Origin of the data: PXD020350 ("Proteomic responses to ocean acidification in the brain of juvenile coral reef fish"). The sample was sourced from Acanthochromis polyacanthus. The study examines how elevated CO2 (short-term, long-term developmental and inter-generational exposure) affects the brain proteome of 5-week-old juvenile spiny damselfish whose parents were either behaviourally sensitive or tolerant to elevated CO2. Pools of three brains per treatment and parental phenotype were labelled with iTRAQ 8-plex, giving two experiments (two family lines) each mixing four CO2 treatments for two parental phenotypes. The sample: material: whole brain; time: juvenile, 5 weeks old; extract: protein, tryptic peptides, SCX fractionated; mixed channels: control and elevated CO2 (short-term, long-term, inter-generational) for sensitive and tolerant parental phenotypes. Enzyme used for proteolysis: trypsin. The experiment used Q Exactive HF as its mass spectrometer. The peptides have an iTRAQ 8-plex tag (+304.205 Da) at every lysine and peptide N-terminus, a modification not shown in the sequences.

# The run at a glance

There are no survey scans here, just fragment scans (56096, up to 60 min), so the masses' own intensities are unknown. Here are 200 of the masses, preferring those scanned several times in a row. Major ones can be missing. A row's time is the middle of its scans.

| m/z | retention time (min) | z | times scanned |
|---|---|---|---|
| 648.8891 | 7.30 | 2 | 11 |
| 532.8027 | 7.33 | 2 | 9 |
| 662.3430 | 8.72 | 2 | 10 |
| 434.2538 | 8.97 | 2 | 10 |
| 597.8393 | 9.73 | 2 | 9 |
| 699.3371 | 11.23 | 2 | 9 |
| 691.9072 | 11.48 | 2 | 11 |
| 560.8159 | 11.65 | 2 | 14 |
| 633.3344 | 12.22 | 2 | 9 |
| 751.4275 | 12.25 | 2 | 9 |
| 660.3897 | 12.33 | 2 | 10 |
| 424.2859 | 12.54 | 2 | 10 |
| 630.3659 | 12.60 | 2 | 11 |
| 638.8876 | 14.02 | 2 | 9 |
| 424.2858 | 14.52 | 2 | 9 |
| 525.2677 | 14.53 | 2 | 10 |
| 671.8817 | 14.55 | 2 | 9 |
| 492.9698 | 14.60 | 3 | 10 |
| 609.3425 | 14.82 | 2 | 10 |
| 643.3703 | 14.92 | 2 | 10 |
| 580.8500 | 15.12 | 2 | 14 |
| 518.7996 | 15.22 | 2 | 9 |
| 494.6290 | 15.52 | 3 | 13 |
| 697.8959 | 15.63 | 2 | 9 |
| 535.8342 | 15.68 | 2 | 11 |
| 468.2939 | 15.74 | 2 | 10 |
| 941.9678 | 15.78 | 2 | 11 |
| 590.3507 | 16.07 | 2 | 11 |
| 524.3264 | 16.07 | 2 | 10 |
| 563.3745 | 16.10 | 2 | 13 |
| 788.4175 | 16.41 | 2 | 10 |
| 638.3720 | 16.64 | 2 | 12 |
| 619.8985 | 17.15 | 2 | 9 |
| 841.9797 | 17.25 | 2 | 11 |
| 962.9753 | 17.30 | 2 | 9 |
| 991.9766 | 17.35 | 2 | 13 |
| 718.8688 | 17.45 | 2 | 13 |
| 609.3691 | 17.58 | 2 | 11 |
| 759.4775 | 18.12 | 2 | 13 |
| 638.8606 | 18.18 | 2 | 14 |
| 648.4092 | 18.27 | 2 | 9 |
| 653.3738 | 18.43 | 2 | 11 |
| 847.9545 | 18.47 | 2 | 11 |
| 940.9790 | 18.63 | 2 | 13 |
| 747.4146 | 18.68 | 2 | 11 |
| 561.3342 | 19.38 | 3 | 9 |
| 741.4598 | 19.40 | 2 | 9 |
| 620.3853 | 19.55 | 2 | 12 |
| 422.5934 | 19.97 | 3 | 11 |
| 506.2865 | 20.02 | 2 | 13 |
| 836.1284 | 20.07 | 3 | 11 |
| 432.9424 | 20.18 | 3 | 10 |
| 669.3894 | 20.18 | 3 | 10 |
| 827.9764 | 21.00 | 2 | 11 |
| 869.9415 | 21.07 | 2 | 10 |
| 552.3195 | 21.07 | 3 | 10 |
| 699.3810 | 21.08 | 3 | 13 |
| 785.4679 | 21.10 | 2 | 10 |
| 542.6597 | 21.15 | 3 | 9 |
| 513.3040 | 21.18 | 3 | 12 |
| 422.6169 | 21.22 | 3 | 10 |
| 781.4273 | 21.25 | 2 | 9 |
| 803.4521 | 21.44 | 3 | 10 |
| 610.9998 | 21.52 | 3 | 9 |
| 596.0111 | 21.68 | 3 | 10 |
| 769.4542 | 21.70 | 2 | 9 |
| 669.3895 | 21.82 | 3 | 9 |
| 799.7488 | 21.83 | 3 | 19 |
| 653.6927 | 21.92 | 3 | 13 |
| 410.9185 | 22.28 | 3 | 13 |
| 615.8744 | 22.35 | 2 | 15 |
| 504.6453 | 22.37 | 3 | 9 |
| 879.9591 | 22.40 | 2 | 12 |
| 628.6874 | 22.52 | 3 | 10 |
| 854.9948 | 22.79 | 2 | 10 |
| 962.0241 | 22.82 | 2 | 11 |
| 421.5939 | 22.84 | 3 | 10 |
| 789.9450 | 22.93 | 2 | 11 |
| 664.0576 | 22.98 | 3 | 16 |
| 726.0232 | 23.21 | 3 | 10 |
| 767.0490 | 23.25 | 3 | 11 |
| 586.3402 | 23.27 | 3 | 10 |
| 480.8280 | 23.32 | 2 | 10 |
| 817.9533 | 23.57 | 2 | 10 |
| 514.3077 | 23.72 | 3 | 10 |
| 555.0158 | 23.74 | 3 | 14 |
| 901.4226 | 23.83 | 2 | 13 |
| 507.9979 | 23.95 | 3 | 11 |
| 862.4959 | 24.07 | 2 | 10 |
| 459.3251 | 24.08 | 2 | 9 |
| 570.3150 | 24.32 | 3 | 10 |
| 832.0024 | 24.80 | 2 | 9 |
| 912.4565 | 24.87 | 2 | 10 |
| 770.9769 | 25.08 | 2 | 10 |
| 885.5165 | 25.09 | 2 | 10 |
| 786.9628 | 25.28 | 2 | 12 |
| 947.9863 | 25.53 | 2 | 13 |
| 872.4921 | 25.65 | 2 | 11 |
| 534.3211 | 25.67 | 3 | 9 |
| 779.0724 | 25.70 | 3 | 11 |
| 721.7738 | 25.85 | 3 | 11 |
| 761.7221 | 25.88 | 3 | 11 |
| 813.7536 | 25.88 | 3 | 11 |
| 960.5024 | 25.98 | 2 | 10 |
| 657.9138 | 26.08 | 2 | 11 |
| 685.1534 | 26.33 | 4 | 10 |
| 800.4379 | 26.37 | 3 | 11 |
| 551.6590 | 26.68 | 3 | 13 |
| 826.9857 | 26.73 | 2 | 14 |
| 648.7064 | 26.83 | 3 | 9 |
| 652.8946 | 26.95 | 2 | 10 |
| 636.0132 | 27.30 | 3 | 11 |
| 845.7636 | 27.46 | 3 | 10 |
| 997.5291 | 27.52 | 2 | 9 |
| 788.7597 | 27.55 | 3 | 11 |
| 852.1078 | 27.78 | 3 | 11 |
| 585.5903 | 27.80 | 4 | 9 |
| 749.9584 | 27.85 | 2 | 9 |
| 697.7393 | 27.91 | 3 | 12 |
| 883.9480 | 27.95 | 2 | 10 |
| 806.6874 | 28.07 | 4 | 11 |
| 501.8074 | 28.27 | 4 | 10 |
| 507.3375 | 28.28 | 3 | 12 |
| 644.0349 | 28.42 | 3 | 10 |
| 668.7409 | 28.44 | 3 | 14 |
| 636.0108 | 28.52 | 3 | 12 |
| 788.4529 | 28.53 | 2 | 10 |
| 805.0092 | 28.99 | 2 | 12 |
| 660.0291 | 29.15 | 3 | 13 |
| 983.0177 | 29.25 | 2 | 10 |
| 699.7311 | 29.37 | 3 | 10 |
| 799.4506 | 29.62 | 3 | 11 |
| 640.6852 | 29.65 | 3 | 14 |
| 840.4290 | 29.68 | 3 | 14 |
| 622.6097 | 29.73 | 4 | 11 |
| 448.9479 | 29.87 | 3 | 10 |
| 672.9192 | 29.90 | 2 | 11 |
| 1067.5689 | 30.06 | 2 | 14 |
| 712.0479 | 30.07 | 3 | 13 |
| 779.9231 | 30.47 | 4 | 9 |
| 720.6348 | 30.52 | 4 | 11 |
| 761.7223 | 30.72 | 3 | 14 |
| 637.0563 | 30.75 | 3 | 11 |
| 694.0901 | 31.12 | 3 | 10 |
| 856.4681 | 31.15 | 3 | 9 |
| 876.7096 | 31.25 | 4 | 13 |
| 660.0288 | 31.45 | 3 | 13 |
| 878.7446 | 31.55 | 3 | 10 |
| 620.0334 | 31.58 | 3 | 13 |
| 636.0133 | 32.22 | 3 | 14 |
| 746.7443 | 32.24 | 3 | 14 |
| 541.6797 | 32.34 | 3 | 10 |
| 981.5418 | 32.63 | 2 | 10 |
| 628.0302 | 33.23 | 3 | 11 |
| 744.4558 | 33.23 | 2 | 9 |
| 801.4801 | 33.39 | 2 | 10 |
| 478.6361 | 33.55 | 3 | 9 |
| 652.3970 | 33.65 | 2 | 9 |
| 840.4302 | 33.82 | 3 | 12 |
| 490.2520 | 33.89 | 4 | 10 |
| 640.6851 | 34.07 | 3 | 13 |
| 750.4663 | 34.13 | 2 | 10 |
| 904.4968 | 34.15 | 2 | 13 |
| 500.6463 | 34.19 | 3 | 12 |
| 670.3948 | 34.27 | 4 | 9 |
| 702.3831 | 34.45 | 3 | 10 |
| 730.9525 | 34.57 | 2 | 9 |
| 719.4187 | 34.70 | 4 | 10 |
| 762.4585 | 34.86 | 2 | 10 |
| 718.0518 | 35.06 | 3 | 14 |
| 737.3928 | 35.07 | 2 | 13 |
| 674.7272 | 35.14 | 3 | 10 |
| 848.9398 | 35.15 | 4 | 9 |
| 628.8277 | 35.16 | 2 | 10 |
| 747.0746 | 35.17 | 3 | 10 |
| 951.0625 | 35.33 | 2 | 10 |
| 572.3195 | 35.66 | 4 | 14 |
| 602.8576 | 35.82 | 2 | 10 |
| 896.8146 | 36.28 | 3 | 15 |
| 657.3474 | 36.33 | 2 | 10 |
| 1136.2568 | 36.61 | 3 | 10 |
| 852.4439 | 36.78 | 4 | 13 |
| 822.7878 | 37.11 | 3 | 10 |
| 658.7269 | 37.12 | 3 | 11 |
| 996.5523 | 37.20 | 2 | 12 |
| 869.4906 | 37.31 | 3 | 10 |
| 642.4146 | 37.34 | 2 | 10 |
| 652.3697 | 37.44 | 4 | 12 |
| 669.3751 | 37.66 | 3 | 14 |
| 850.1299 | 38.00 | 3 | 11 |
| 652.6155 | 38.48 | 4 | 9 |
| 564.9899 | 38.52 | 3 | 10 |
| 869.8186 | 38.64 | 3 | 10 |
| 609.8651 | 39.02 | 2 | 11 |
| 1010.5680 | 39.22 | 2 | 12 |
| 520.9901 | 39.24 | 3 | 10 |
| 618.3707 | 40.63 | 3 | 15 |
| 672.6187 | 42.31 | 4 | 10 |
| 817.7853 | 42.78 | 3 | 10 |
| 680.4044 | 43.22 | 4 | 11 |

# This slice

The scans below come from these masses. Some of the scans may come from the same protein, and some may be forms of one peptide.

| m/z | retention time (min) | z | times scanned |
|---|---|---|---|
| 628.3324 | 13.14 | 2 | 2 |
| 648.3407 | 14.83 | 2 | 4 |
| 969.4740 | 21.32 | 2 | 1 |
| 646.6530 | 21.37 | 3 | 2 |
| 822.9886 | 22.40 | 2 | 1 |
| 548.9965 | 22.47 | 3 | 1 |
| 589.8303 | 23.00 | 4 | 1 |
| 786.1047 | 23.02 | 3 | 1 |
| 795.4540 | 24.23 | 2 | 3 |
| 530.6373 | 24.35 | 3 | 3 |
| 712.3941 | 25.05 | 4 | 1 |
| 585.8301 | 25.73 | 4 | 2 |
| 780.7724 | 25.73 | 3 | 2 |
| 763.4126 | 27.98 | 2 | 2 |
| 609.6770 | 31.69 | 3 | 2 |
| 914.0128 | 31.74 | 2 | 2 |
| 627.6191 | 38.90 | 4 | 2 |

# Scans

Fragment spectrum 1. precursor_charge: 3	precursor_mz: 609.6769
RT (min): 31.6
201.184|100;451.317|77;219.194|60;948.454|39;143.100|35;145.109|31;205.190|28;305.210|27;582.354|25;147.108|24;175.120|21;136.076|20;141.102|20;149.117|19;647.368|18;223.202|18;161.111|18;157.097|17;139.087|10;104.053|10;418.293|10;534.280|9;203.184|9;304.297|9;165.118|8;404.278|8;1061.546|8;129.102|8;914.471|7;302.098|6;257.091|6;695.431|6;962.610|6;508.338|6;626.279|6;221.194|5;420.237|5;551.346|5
Candidates, best first:
1. DNLADDLALMK (near certain, 99%)
Protein: Peripherin (A0A3Q1EPX6)
Ion assignments:
104.053  imm. M
302.098  int ADD
305.210  tag ion
420.237  b1
451.317  y1
534.280  b2
582.354  y2
647.368  b3
695.431  y3
948.454  b6
1061.546  b7

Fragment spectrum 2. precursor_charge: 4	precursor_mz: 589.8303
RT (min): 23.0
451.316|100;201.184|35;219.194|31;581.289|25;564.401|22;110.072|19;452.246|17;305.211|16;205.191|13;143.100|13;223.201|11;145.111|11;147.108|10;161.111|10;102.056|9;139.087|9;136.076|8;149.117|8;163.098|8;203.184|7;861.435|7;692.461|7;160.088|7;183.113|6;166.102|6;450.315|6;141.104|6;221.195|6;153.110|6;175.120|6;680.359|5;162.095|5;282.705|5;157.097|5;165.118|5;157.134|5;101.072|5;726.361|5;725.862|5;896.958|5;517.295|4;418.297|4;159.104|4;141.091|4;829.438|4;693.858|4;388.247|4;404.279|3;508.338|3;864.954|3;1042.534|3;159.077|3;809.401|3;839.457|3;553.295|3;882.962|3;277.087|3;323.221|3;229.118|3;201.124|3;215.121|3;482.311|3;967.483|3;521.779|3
Candidates, best first:
1. M[Oxidation]EVESSVRPDLTGALK (near certain, 99%)
Protein: Peripherin (A0A3Q1EPX6)
Ion assignments:
102.056  imm. E
282.705  y2^2
305.211  tag ion
451.316  y1
452.246  b1
517.295  b2-64
553.295  a2
564.401  y2
581.289  b2
680.359  b3
692.461  y4
725.862  b10^2
726.361  b10^2 isotope
809.401  b4
861.435  b13^2
896.958  b14^2

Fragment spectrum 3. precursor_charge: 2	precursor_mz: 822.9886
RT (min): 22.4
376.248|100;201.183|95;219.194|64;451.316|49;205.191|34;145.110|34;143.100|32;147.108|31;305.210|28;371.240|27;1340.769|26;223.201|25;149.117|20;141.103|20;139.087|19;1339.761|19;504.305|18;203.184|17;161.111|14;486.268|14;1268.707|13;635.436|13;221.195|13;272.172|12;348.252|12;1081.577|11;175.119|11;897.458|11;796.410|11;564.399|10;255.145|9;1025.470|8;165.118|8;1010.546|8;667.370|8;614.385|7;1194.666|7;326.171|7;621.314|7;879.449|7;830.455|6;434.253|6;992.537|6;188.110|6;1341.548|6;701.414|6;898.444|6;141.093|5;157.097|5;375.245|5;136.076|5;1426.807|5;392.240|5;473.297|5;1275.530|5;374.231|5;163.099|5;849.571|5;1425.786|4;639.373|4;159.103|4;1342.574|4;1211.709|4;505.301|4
Candidates, best first:
1. AQYETIALK (near certain, 99%)
Protein: Peripherin (A0A3Q1EPX6)
Ion assignments:
136.076  imm. Y
305.210  tag ion
348.252  a1
376.248  b1
451.316  y1
504.305  b2
564.399  y2
635.436  y3
639.373  a3
667.370  b3
796.410  b4
849.571  y5
879.449  b5-18
897.458  b5
992.537  b6-18
1010.546  b6
1081.577  b7
1194.666  b8

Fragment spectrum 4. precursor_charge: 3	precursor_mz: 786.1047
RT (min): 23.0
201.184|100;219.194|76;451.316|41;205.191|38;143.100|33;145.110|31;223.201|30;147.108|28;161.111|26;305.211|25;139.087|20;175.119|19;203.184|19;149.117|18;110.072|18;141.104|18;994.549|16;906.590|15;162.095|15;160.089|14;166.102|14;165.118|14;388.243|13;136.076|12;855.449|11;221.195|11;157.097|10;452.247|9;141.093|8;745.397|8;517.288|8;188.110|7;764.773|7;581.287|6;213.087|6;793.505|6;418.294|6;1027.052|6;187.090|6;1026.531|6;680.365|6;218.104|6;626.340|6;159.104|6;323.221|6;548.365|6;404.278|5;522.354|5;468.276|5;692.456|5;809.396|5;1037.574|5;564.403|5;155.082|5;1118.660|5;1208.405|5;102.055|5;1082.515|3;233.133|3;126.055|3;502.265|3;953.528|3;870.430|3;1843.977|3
Same neutral mass as scan 2, in a different charge state and at about the same time. The peaks in common include that scan's b1, b2, b3, b4, y1, y2 and y4.
Candidates, best first:
1. M[Oxidation]EVESSVRPDLTGALK (very likely, 90%)
Protein: Peripherin (A0A3Q1EPX6)
Ion assignments:
102.055  imm. E
305.211  tag ion
451.316  y1
452.247  b1
517.288  b2-64
564.403  y2
581.287  b2
680.365  b3
692.456  y4
745.397  b4-64
764.773  precursor-64^3
793.505  y5
809.396  b4
906.590  y6
1082.515  b7
1118.660  y8

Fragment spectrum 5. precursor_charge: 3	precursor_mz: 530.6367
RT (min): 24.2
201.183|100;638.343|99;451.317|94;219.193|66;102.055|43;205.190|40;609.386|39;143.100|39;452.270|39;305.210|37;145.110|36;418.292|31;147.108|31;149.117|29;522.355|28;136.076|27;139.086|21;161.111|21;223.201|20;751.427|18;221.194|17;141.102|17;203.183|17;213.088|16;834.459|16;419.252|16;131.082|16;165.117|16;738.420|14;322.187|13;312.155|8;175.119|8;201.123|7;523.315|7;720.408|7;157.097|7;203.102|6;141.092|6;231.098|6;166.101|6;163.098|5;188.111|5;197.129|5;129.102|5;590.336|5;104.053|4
Candidates, best first:
1. FADLTESAK (near certain, 99%)
Protein: Peripherin (A0A3Q1EPX6)
Ion assignments:
102.055  imm. E
305.210  tag ion
451.317  y1
522.355  y2
523.315  b2
609.386  y3
638.343  b3
751.427  b4
834.459  b5-18

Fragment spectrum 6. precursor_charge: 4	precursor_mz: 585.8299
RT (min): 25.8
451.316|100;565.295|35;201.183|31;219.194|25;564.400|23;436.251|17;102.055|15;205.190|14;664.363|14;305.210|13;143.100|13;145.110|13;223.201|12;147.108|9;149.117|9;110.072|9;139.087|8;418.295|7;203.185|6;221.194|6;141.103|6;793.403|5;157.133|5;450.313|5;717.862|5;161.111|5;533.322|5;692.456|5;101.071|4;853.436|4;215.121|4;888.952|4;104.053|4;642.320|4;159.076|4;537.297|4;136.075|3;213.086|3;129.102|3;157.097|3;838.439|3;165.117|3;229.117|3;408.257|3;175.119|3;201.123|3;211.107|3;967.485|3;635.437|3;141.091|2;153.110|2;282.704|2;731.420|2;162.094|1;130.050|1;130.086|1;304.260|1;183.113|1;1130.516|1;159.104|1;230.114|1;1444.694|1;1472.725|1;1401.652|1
Compared with scan 2, the neutral mass is about 16.00 Da lighter. Shared peaks include that scan's y1, y2, y2^2 and y4. Moved by the same mass, divided by the ion's charge: scan 2's b1 to 436.251, b2 to 565.295, b3 to 664.363, b4 to 793.403, b10^2 to 717.862.
Candidates, best first:
1. MEVESSVRPDLTGALK (near certain, 99%)
Protein: Peripherin (A0A3Q1EPX6)
Ion assignments:
102.055  imm. E
104.053  imm. M
159.076  int TG
201.123  int EV-28
211.107  int EV-18
213.086  int PD
229.117  int EV
230.114  int TGA
282.704  y2^2
305.210  tag ion
408.257  a1
436.251  b1
451.316  y1
537.297  a2
564.400  y2
565.295  b2
635.437  y3
664.363  b3
692.456  y4
717.862  b10^2
793.403  b4
853.436  b13^2
888.952  b14^2

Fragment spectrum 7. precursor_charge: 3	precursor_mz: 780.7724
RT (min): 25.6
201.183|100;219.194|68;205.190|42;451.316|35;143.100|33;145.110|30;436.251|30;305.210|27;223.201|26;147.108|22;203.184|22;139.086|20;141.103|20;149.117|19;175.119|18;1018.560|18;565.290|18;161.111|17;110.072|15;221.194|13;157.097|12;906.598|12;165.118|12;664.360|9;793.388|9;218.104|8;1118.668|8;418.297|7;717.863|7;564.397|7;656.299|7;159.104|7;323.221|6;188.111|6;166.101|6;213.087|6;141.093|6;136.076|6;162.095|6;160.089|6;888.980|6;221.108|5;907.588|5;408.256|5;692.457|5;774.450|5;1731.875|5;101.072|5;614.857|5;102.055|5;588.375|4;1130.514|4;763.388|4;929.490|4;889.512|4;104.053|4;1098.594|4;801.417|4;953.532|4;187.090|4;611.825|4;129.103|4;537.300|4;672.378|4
Same neutral mass as scan 6, at another charge and at about the same time. The peaks in common include scan 6's b1, b2, b3, b10^2, y1, y2 and y4.
Candidates, best first:
1. MEVESSVRPDLTGALK (near certain, 99%)
Protein: Peripherin (A0A3Q1EPX6)
Ion assignments:
102.055  imm. E
104.053  imm. M
305.210  tag ion
408.256  a1
436.251  b1
451.316  y1
537.300  a2
564.397  y2
565.290  b2
611.825  b8^2
664.360  b3
692.457  y4
717.863  b10^2
774.450  y12^2
906.598  y6
1118.668  y8

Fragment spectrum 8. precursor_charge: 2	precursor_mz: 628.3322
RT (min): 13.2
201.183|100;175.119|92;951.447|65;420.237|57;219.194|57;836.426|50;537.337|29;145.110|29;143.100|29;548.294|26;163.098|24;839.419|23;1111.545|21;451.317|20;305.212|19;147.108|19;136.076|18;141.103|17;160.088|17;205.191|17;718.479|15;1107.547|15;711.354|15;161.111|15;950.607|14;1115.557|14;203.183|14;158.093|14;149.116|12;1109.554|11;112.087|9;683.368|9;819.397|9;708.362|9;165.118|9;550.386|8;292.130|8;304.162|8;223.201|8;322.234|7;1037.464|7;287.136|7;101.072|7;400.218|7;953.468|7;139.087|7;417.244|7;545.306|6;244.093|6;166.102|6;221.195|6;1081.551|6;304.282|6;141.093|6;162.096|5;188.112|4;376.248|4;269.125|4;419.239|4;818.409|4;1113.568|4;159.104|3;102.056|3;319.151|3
Candidates, best first:
1. DQYQLER (near certain, 99%)
Protein: Peripherin (A0A3Q1EPX6)
Ion assignments:
101.072  imm. Q
102.056  imm. E
112.087  imm. R-17
136.076  imm. Y
158.093  y1-17
175.119  y1
287.136  y2-17
304.162  y2
305.212  tag ion
400.218  y3-17
417.244  y3
420.237  b1
545.306  y4
548.294  b2
683.368  a3
708.362  y5
711.354  b3
818.409  y6-18
819.397  y6-17
836.426  y6
839.419  b4
1081.551  b6

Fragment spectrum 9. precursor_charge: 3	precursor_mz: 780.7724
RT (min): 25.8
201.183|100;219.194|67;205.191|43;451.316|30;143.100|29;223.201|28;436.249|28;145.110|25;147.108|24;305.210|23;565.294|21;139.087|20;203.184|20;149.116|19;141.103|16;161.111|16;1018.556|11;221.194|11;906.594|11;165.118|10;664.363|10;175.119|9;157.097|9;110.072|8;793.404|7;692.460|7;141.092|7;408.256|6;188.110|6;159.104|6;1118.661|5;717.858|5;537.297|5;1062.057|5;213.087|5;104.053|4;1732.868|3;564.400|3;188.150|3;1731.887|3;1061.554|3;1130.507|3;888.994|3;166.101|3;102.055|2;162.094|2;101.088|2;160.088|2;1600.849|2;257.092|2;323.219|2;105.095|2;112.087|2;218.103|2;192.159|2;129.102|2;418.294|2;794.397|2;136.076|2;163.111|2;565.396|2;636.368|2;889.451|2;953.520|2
The same precursor as scan 7 and at about the same time. Shared peaks include scan 7's b2, b3, b10^2, y1, y2, y4, y6 and y8.
Candidates, best first:
1. MEVESSVRPDLTGALK (near certain, 99%)
Protein: Peripherin (A0A3Q1EPX6)
Ion assignments:
102.055  imm. E
104.053  imm. M
112.087  imm. R-17
305.210  tag ion
408.256  a1
436.249  b1
451.316  y1
537.297  a2
564.400  y2
565.294  b2
636.368  a3
664.363  b3
692.460  y4
717.858  b10^2
793.404  b4
906.594  y6
1118.661  y8

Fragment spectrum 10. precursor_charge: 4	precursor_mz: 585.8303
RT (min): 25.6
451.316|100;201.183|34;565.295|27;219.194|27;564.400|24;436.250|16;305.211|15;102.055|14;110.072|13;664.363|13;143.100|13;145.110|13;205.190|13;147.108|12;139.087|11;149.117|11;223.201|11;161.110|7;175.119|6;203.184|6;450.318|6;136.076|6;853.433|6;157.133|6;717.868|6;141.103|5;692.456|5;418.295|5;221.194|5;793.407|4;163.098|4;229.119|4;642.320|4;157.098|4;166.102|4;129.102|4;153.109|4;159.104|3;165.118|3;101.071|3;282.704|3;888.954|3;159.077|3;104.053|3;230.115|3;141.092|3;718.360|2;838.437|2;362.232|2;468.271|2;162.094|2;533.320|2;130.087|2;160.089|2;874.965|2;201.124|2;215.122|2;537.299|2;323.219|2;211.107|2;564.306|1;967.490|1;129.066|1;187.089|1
The same precursor as scan 6 and at about the same time. Shared peaks include that scan's b4, b10^2, b13^2, b14^2, y1, y2, y2^2 and y4.
Candidates, best first:
1. MEVESSVRPDLTGALK (near certain, 99%)
Protein: Peripherin (A0A3Q1EPX6)
Ion assignments:
101.071  int GA-28
102.055  imm. E
104.053  imm. M
129.066  int GA
159.077  int TG
201.124  int EV-28
211.107  int EV-18
229.119  int EV
230.115  int TGA
282.704  y2^2
305.211  tag ion
436.250  b1
451.316  y1
537.299  a2
564.400  y2
565.295  b2
664.363  b3
692.456  y4
717.868  b10^2
793.407  b4
853.433  b13^2
888.954  b14^2

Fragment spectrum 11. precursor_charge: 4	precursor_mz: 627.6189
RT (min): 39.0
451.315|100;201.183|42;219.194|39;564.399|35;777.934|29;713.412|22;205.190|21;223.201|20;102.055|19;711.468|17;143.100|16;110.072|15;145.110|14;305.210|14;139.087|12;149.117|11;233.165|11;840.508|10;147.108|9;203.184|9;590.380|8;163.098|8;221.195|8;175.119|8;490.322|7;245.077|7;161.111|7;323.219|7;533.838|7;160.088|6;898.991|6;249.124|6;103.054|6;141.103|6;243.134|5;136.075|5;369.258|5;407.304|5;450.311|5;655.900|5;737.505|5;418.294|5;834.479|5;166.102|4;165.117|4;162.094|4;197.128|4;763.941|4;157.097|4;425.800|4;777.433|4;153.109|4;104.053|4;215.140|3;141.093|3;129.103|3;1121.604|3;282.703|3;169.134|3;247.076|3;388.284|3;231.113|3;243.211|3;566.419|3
Candidates, best first:
1. KIESLMDEIEFLK (near certain, 99%)
Protein: Peripherin (A0A3Q1EPX6)
Ion assignments:
102.055  imm. E
104.053  imm. M
282.703  y2^2
305.210  tag ion
369.258  b1^2
425.800  b2^2
451.315  y1
490.322  b3^2
533.838  b4^2
564.399  y2
590.380  b5^2
655.900  b6^2
711.468  y3
713.412  b7^2
737.505  b1
777.934  b8^2
834.479  b9^2
840.508  y4
898.991  b10^2

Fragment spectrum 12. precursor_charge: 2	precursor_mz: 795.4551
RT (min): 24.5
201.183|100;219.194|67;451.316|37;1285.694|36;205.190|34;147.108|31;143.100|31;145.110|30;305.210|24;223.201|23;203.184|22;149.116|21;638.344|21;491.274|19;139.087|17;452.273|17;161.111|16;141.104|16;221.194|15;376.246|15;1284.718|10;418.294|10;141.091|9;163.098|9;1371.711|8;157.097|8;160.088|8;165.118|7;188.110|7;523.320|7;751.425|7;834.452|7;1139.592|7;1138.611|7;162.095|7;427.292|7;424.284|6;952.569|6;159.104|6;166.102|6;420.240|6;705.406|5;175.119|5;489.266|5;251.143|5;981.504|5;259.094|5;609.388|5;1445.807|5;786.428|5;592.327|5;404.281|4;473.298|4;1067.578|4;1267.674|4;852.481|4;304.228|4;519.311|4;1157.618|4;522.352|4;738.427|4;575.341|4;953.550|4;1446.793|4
Same neutral mass as scan 5, in a different charge state and at about the same time. The peaks in common include that scan's b2, b3, b4, y1, y2 and y3.
Candidates, best first:
1. FADLTESAK (near certain, 99%)
Protein: Peripherin (A0A3Q1EPX6)
Ion assignments:
305.210  tag ion
420.240  y5^2
424.284  a1
451.316  y1
452.273  b1
522.352  y2
523.320  b2
609.388  y3
638.344  b3
738.427  y4
751.425  b4
834.452  b5-18
852.481  b5
952.569  y6
981.504  b6
1067.578  y7
1138.611  y8
1139.592  b8

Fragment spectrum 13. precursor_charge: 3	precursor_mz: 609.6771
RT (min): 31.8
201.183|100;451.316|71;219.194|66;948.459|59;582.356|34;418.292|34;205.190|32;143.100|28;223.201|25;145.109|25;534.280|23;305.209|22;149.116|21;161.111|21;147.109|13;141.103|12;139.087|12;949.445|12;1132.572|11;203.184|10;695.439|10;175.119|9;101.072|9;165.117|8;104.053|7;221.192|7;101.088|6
Same precursor as scan 1 and at about the same time. Recurring here: that scan's b2, b6, y1, y2 and y3.
Candidates, best first:
1. DNLADDLALMK (near certain, 99%)
Protein: Peripherin (A0A3Q1EPX6)
Ion assignments:
104.053  imm. M
305.209  tag ion
451.316  y1
534.280  b2
582.356  y2
695.439  y3
948.459  b6
1132.572  b8

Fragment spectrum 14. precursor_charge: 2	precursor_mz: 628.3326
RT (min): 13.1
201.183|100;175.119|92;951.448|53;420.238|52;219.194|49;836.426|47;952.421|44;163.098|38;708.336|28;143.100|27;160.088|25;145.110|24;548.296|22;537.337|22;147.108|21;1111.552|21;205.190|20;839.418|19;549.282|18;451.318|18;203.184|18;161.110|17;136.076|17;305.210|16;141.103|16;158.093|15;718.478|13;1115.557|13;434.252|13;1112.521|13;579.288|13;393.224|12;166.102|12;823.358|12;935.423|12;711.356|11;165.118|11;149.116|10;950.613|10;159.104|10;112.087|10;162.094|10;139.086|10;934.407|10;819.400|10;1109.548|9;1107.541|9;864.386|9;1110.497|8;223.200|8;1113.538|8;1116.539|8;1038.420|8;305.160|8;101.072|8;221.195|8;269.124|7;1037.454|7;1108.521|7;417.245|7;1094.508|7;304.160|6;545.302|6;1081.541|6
Same precursor as scan 8 and at about the same time. Shared peaks include that scan's b3, b4, b6, y1, y2, y3, y4 and y6.
Candidates, best first:
1. DQYQLER (near certain, 99%)
Protein: Peripherin (A0A3Q1EPX6)
Ion assignments:
101.072  imm. Q
112.087  imm. R-17
136.076  imm. Y
158.093  y1-17
175.119  y1
304.160  y2
305.210  tag ion
417.245  y3
420.238  b1
545.302  y4
548.296  b2
711.356  b3
819.400  y6-17
836.426  y6
839.418  b4
1081.541  b6

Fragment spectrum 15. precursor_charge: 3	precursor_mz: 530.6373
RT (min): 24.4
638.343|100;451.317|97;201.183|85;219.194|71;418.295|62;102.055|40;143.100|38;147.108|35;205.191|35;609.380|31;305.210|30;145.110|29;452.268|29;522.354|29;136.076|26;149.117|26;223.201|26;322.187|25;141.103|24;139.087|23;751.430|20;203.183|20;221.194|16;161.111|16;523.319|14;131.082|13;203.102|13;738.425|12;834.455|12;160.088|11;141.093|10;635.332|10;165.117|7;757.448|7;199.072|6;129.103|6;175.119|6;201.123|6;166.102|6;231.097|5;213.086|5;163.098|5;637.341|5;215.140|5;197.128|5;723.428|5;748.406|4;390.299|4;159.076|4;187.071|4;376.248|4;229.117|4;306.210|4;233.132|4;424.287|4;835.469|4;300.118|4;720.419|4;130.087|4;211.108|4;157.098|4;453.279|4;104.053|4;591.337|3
The same precursor as scan 5 and at about the same time. Recurring here: that scan's b2, b3, b4, y1, y2 and y3.
Candidates, best first:
1. FADLTESAK (near certain, 99%)
Protein: Peripherin (A0A3Q1EPX6)
Ion assignments:
102.055  imm. E
305.210  tag ion
424.287  a1
451.317  y1
522.354  y2
523.319  b2
609.380  y3
638.343  b3
720.419  y4-18
723.428  a4
738.425  y4
751.430  b4
834.455  b5-18

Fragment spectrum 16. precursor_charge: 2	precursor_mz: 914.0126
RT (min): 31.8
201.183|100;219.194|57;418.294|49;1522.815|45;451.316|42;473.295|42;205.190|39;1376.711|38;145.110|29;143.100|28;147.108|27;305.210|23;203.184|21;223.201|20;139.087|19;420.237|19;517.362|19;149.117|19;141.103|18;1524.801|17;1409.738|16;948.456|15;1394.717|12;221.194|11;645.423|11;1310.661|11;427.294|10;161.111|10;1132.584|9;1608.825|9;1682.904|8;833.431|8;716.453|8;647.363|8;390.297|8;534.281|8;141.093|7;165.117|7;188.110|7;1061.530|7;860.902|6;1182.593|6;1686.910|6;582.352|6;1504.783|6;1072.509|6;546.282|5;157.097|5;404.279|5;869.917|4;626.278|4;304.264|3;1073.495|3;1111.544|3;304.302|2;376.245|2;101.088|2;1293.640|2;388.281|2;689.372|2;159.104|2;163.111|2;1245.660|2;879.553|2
Same neutral mass as scan 13, in a different charge state and at about the same time. Shared peaks include that scan's b2, b6, b8, y1 and y2.
Candidates, best first:
1. DNLADDLALMK (near certain, 99%)
Protein: Peripherin (A0A3Q1EPX6)
Ion assignments:
305.210  tag ion
420.237  b1
451.316  y1
534.281  b2
582.352  y2
647.363  b3
833.431  b5
879.553  y5
948.456  b6
1061.530  b7
1132.584  b8
1245.660  b9
1376.711  b10

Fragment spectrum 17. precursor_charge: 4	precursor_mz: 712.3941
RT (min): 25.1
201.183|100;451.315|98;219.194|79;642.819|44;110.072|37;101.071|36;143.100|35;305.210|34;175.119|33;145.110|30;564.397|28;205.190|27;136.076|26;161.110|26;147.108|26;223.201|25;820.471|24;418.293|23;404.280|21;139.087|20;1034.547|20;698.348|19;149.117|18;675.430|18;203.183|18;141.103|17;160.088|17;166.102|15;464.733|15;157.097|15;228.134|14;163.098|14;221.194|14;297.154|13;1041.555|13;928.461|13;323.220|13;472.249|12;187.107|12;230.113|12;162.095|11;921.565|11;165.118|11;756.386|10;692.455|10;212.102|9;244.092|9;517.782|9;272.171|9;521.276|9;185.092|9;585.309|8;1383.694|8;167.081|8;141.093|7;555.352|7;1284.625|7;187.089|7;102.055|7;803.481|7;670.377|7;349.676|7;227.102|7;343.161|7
Candidates, best first:
1. LHDEEIQDVQVSVQTQQLK picked at isotope +1 (near certain, 98%)
Protein: Peripherin (A0A3Q1EPX6)
Ion assignments:
101.071  imm. Q
102.055  imm. E
110.072  imm. H
305.210  tag ion
343.161  int QDV
418.293  b1
451.315  y1
464.733  b5^2
521.276  b6^2
555.352  b2
564.397  y2
585.309  b7^2
642.819  b8^2
670.377  b3
675.430  y3-17
692.455  y3
756.386  b10^2
803.481  y4-17
921.565  y5
928.461  b5
1041.555  b6
1284.625  b8
1383.694  b9

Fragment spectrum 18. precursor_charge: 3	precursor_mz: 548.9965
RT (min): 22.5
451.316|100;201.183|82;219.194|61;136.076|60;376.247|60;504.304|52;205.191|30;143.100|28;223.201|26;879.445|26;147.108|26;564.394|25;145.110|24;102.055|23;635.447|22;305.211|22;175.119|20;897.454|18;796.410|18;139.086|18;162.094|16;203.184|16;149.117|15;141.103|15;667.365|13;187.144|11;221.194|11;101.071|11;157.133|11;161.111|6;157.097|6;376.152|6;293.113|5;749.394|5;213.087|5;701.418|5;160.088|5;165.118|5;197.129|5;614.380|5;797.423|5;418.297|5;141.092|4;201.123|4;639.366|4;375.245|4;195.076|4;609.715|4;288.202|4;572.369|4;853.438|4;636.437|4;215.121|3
Same neutral mass as scan 3, in a different charge state and at about the same time. Shared peaks include that scan's b1, b2, b3, b4, b5, y1 and y2.
Candidates, best first:
1. AQYETIALK (near certain, 99%)
Protein: Peripherin (A0A3Q1EPX6)
Ion assignments:
101.071  imm. Q
102.055  imm. E
136.076  imm. Y
293.113  int YE
305.211  tag ion
376.247  b1
451.316  y1
504.304  b2
564.394  y2
639.366  a3
667.365  b3
796.410  b4
879.445  b5-18
897.454  b5

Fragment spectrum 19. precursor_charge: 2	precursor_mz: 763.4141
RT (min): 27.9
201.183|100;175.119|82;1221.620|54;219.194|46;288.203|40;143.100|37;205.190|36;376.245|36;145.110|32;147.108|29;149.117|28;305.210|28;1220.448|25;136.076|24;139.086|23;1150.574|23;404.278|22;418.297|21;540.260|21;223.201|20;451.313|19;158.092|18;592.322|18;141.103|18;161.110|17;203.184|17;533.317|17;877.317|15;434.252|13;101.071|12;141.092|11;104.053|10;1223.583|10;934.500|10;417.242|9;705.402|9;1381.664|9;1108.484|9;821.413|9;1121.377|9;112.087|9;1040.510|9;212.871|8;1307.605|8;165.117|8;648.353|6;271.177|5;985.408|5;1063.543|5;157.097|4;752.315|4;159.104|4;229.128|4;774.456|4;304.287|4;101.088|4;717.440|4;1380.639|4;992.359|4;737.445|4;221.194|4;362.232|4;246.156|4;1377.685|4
Candidates, best first:
1. ASELFQEELR (near certain, 99%)
Protein: Peripherin (A0A3Q1EPX6)
Ion assignments:
101.071  imm. Q
112.087  imm. R-17
158.092  y1-17
175.119  y1
271.177  y2-17
288.203  y2
305.210  tag ion
376.245  b1
417.242  y3
592.322  b3
705.402  b4
821.413  y6
934.500  y7
1063.543  y8
1150.574  y9

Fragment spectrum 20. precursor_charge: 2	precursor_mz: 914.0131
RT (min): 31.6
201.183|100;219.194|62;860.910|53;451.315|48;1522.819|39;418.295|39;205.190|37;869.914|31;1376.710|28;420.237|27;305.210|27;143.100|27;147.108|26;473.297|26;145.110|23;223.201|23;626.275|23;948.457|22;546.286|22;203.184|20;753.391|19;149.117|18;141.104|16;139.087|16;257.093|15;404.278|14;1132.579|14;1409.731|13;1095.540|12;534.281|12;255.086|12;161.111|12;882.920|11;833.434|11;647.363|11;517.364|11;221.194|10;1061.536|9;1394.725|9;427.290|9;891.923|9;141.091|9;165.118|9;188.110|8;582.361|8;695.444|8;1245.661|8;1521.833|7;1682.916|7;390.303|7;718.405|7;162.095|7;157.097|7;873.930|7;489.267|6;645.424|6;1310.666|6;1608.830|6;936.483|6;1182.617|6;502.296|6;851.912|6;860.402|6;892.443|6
Same precursor as scan 16 and at about the same time. Recurring here: scan 16's b5, b6, b7, b8, b9, b10, y1 and y2.
Candidates, best first:
1. DNLADDLALMK (near certain, 99%)
Protein: Peripherin (A0A3Q1EPX6)
Ion assignments:
305.210  tag ion
420.237  b1
451.315  y1
534.281  b2
582.361  y2
647.363  b3
695.444  y3
718.405  b4
833.434  b5
948.457  b6
1061.536  b7
1132.579  b8
1245.661  b9
1376.710  b10

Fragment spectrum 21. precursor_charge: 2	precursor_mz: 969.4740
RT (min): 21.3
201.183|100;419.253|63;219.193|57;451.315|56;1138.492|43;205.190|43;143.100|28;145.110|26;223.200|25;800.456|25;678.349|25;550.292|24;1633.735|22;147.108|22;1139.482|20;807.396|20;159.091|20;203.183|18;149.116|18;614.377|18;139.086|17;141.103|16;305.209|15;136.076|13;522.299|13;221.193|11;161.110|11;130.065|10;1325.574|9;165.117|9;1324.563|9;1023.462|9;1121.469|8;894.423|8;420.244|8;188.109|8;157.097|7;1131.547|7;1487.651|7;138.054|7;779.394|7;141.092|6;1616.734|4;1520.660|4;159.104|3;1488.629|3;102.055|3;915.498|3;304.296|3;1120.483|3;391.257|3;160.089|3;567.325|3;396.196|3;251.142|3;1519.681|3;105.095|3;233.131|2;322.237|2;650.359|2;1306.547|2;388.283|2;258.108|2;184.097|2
Candidates, best first:
1. NMQESEDWYK (near certain, 99%)
Protein: Peripherin (A0A3Q1EPX6)
Ion assignments:
102.055  imm. E
136.076  imm. Y
159.091  imm. W
258.108  int QE
305.209  tag ion
391.257  a1
419.253  b1
451.315  y1
522.299  a2
550.292  b2
614.377  y2
650.359  a3
678.349  b3
779.394  a4
800.456  y3
807.396  b4
894.423  b5
1023.462  b6
1120.483  b7-18
1121.469  b7-17
1131.547  y6
1138.492  b7
1306.547  b8-18
1324.563  b8
1325.574  b8 isotope
1519.681  y9

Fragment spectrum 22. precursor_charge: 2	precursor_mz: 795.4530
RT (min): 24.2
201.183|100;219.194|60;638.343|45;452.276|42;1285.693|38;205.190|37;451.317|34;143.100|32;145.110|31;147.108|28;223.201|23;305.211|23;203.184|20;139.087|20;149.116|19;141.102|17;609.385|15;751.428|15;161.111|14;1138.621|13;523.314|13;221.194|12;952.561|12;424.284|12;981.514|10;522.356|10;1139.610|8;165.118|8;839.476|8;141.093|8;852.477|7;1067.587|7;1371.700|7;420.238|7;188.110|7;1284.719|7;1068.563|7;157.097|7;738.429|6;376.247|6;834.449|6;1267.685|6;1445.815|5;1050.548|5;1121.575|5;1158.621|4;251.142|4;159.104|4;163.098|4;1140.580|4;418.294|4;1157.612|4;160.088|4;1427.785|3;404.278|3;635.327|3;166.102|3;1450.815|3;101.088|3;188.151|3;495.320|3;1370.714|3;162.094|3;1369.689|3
The same neutral mass as scan 15, at another charge and at about the same time. Recurring here: that scan's b2, b3, b4, y1, y2, y3 and y4.
Candidates, best first:
1. FADLTESAK (near certain, 99%)
Protein: Peripherin (A0A3Q1EPX6)
Ion assignments:
305.211  tag ion
420.238  y5^2
424.284  a1
451.317  y1
452.276  b1
495.320  a2
522.356  y2
523.314  b2
609.385  y3
638.343  b3
738.429  y4
751.428  b4
839.476  y5
852.477  b5
952.561  y6
981.514  b6
1050.548  b7-18
1067.587  y7
1121.575  b8-18
1138.621  y8

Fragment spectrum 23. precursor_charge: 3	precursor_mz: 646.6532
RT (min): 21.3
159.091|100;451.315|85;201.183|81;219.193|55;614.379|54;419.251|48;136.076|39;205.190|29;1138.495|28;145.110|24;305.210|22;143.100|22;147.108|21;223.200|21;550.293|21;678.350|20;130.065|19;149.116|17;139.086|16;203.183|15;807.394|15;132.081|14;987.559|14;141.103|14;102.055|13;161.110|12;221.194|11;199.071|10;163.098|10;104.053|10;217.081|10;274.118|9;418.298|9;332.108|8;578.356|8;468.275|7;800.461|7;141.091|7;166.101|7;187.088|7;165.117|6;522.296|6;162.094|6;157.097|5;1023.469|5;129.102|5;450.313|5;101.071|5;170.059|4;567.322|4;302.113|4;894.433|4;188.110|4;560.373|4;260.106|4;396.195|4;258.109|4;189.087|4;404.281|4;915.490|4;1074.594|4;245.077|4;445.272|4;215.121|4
The same neutral mass as scan 21, in a different charge state and at about the same time. The peaks in common include that scan's b3, b4, b5, b6, b7, y1, y2 and y3.
Candidates, best first:
1. NMQESEDWYK (near certain, 99%)
Protein: Peripherin (A0A3Q1EPX6)
Ion assignments:
101.071  imm. Q
102.055  imm. E
104.053  imm. M
136.076  imm. Y
159.091  imm. W
189.087  int ES-28
199.071  int ES-18
217.081  int ES
245.077  int ED
258.109  int QE
260.106  int MQ
274.118  int DW-28
302.113  int DW
305.210  tag ion
332.108  int SED
419.251  b1
451.315  y1
522.296  a2
550.293  b2
614.379  y2
678.350  b3
800.461  y3
807.394  b4
894.433  b5
915.490  y4
1023.469  b6
1138.495  b7

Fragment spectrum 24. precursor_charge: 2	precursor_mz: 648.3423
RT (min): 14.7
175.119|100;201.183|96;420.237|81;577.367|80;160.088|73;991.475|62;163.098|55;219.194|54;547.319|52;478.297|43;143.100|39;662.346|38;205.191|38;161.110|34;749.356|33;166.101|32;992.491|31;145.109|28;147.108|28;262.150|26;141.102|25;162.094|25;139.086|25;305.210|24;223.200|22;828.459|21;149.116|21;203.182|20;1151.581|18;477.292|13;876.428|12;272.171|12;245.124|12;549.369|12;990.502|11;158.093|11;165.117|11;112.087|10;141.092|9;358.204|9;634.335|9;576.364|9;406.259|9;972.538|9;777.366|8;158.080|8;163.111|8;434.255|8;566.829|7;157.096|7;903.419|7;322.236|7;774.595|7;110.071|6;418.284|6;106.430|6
Candidates, best first:
1. DVDDATLSR (near certain, 99%)
Protein: Peripherin (A0A3Q1EPX6)
Ion assignments:
112.087  imm. R-17
158.093  y1-17
175.119  y1
245.124  y2-17
262.150  y2
305.210  tag ion
358.204  y3-17
420.237  b1
547.319  y5
634.335  b3
662.346  y6
749.356  b4
777.366  y7
876.428  y8
903.419  b6-18

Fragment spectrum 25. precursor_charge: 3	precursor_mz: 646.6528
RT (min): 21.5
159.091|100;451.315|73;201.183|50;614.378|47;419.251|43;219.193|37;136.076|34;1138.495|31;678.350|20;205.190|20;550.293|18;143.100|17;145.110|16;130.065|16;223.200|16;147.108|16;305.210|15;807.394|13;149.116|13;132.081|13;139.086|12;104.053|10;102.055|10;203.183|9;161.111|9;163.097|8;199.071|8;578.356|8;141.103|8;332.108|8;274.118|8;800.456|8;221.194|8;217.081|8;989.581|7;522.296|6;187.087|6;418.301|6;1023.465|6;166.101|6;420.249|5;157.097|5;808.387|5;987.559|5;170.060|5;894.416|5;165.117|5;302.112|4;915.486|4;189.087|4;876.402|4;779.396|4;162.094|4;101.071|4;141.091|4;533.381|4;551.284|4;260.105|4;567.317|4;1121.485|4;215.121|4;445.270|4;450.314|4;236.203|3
The same precursor as scan 23 and at about the same time. The peaks in common include scan 23's b4, b5, b6, b7, y1, y2, y3 and y4.
Candidates, best first:
1. NMQESEDWYK (near certain, 99%)
Protein: Peripherin (A0A3Q1EPX6)
Ion assignments:
101.071  imm. Q
102.055  imm. E
104.053  imm. M
136.076  imm. Y
159.091  imm. W
189.087  int ES-28
199.071  int ES-18
217.081  int ES
260.105  int MQ
274.118  int DW-28
302.112  int DW
305.210  tag ion
332.108  int SED
419.251  b1
451.315  y1
522.296  a2
550.293  b2
614.378  y2
678.350  b3
779.396  a4
800.456  y3
807.394  b4
894.416  b5
915.486  y4
1023.465  b6
1138.495  b7

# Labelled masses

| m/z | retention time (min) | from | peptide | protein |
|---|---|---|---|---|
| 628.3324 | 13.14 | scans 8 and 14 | DQYQLER | Peripherin (A0A3Q1EPX6) |
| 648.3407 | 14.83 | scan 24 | DVDDATLSR | Peripherin (A0A3Q1EPX6) |
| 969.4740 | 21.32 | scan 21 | NMQESEDWYK | Peripherin (A0A3Q1EPX6) |
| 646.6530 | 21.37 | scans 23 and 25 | NMQESEDWYK | Peripherin (A0A3Q1EPX6) |
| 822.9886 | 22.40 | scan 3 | AQYETIALK | Peripherin (A0A3Q1EPX6) |
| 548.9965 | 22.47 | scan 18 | AQYETIALK | Peripherin (A0A3Q1EPX6) |
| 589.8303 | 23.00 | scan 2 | M[Oxidation]EVESSVRPDLTGALK | Peripherin (A0A3Q1EPX6) |
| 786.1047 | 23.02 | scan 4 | M[Oxidation]EVESSVRPDLTGALK | Peripherin (A0A3Q1EPX6) |
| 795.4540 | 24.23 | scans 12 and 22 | FADLTESAK | Peripherin (A0A3Q1EPX6) |
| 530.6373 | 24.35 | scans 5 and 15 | FADLTESAK | Peripherin (A0A3Q1EPX6) |
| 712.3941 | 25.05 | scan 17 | LHDEEIQDVQVSVQTQQLK picked at isotope +1 | Peripherin (A0A3Q1EPX6) |
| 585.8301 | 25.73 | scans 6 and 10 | MEVESSVRPDLTGALK | Peripherin (A0A3Q1EPX6) |
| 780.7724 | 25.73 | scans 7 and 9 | MEVESSVRPDLTGALK | Peripherin (A0A3Q1EPX6) |
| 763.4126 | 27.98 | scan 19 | ASELFQEELR | Peripherin (A0A3Q1EPX6) |
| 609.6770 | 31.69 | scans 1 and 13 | DNLADDLALMK | Peripherin (A0A3Q1EPX6) |
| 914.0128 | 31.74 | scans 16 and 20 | DNLADDLALMK | Peripherin (A0A3Q1EPX6) |
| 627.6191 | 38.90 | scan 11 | KIESLMDEIEFLK | Peripherin (A0A3Q1EPX6) |

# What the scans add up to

- Scans 1, 2, 3, 4, 5, 6, 7, 8, 9, 10, 11, 12, 13, 14, 15, 16, 17, 18, 19, 20, 21, 22, 23, 24 and 25: 10 peptides of Peripherin (A0A3Q1EPX6). These scans cover residues 170-179, 193-210, 233-241, 247-259, 261-295, 299-317 and 320-328 of its 498 residues.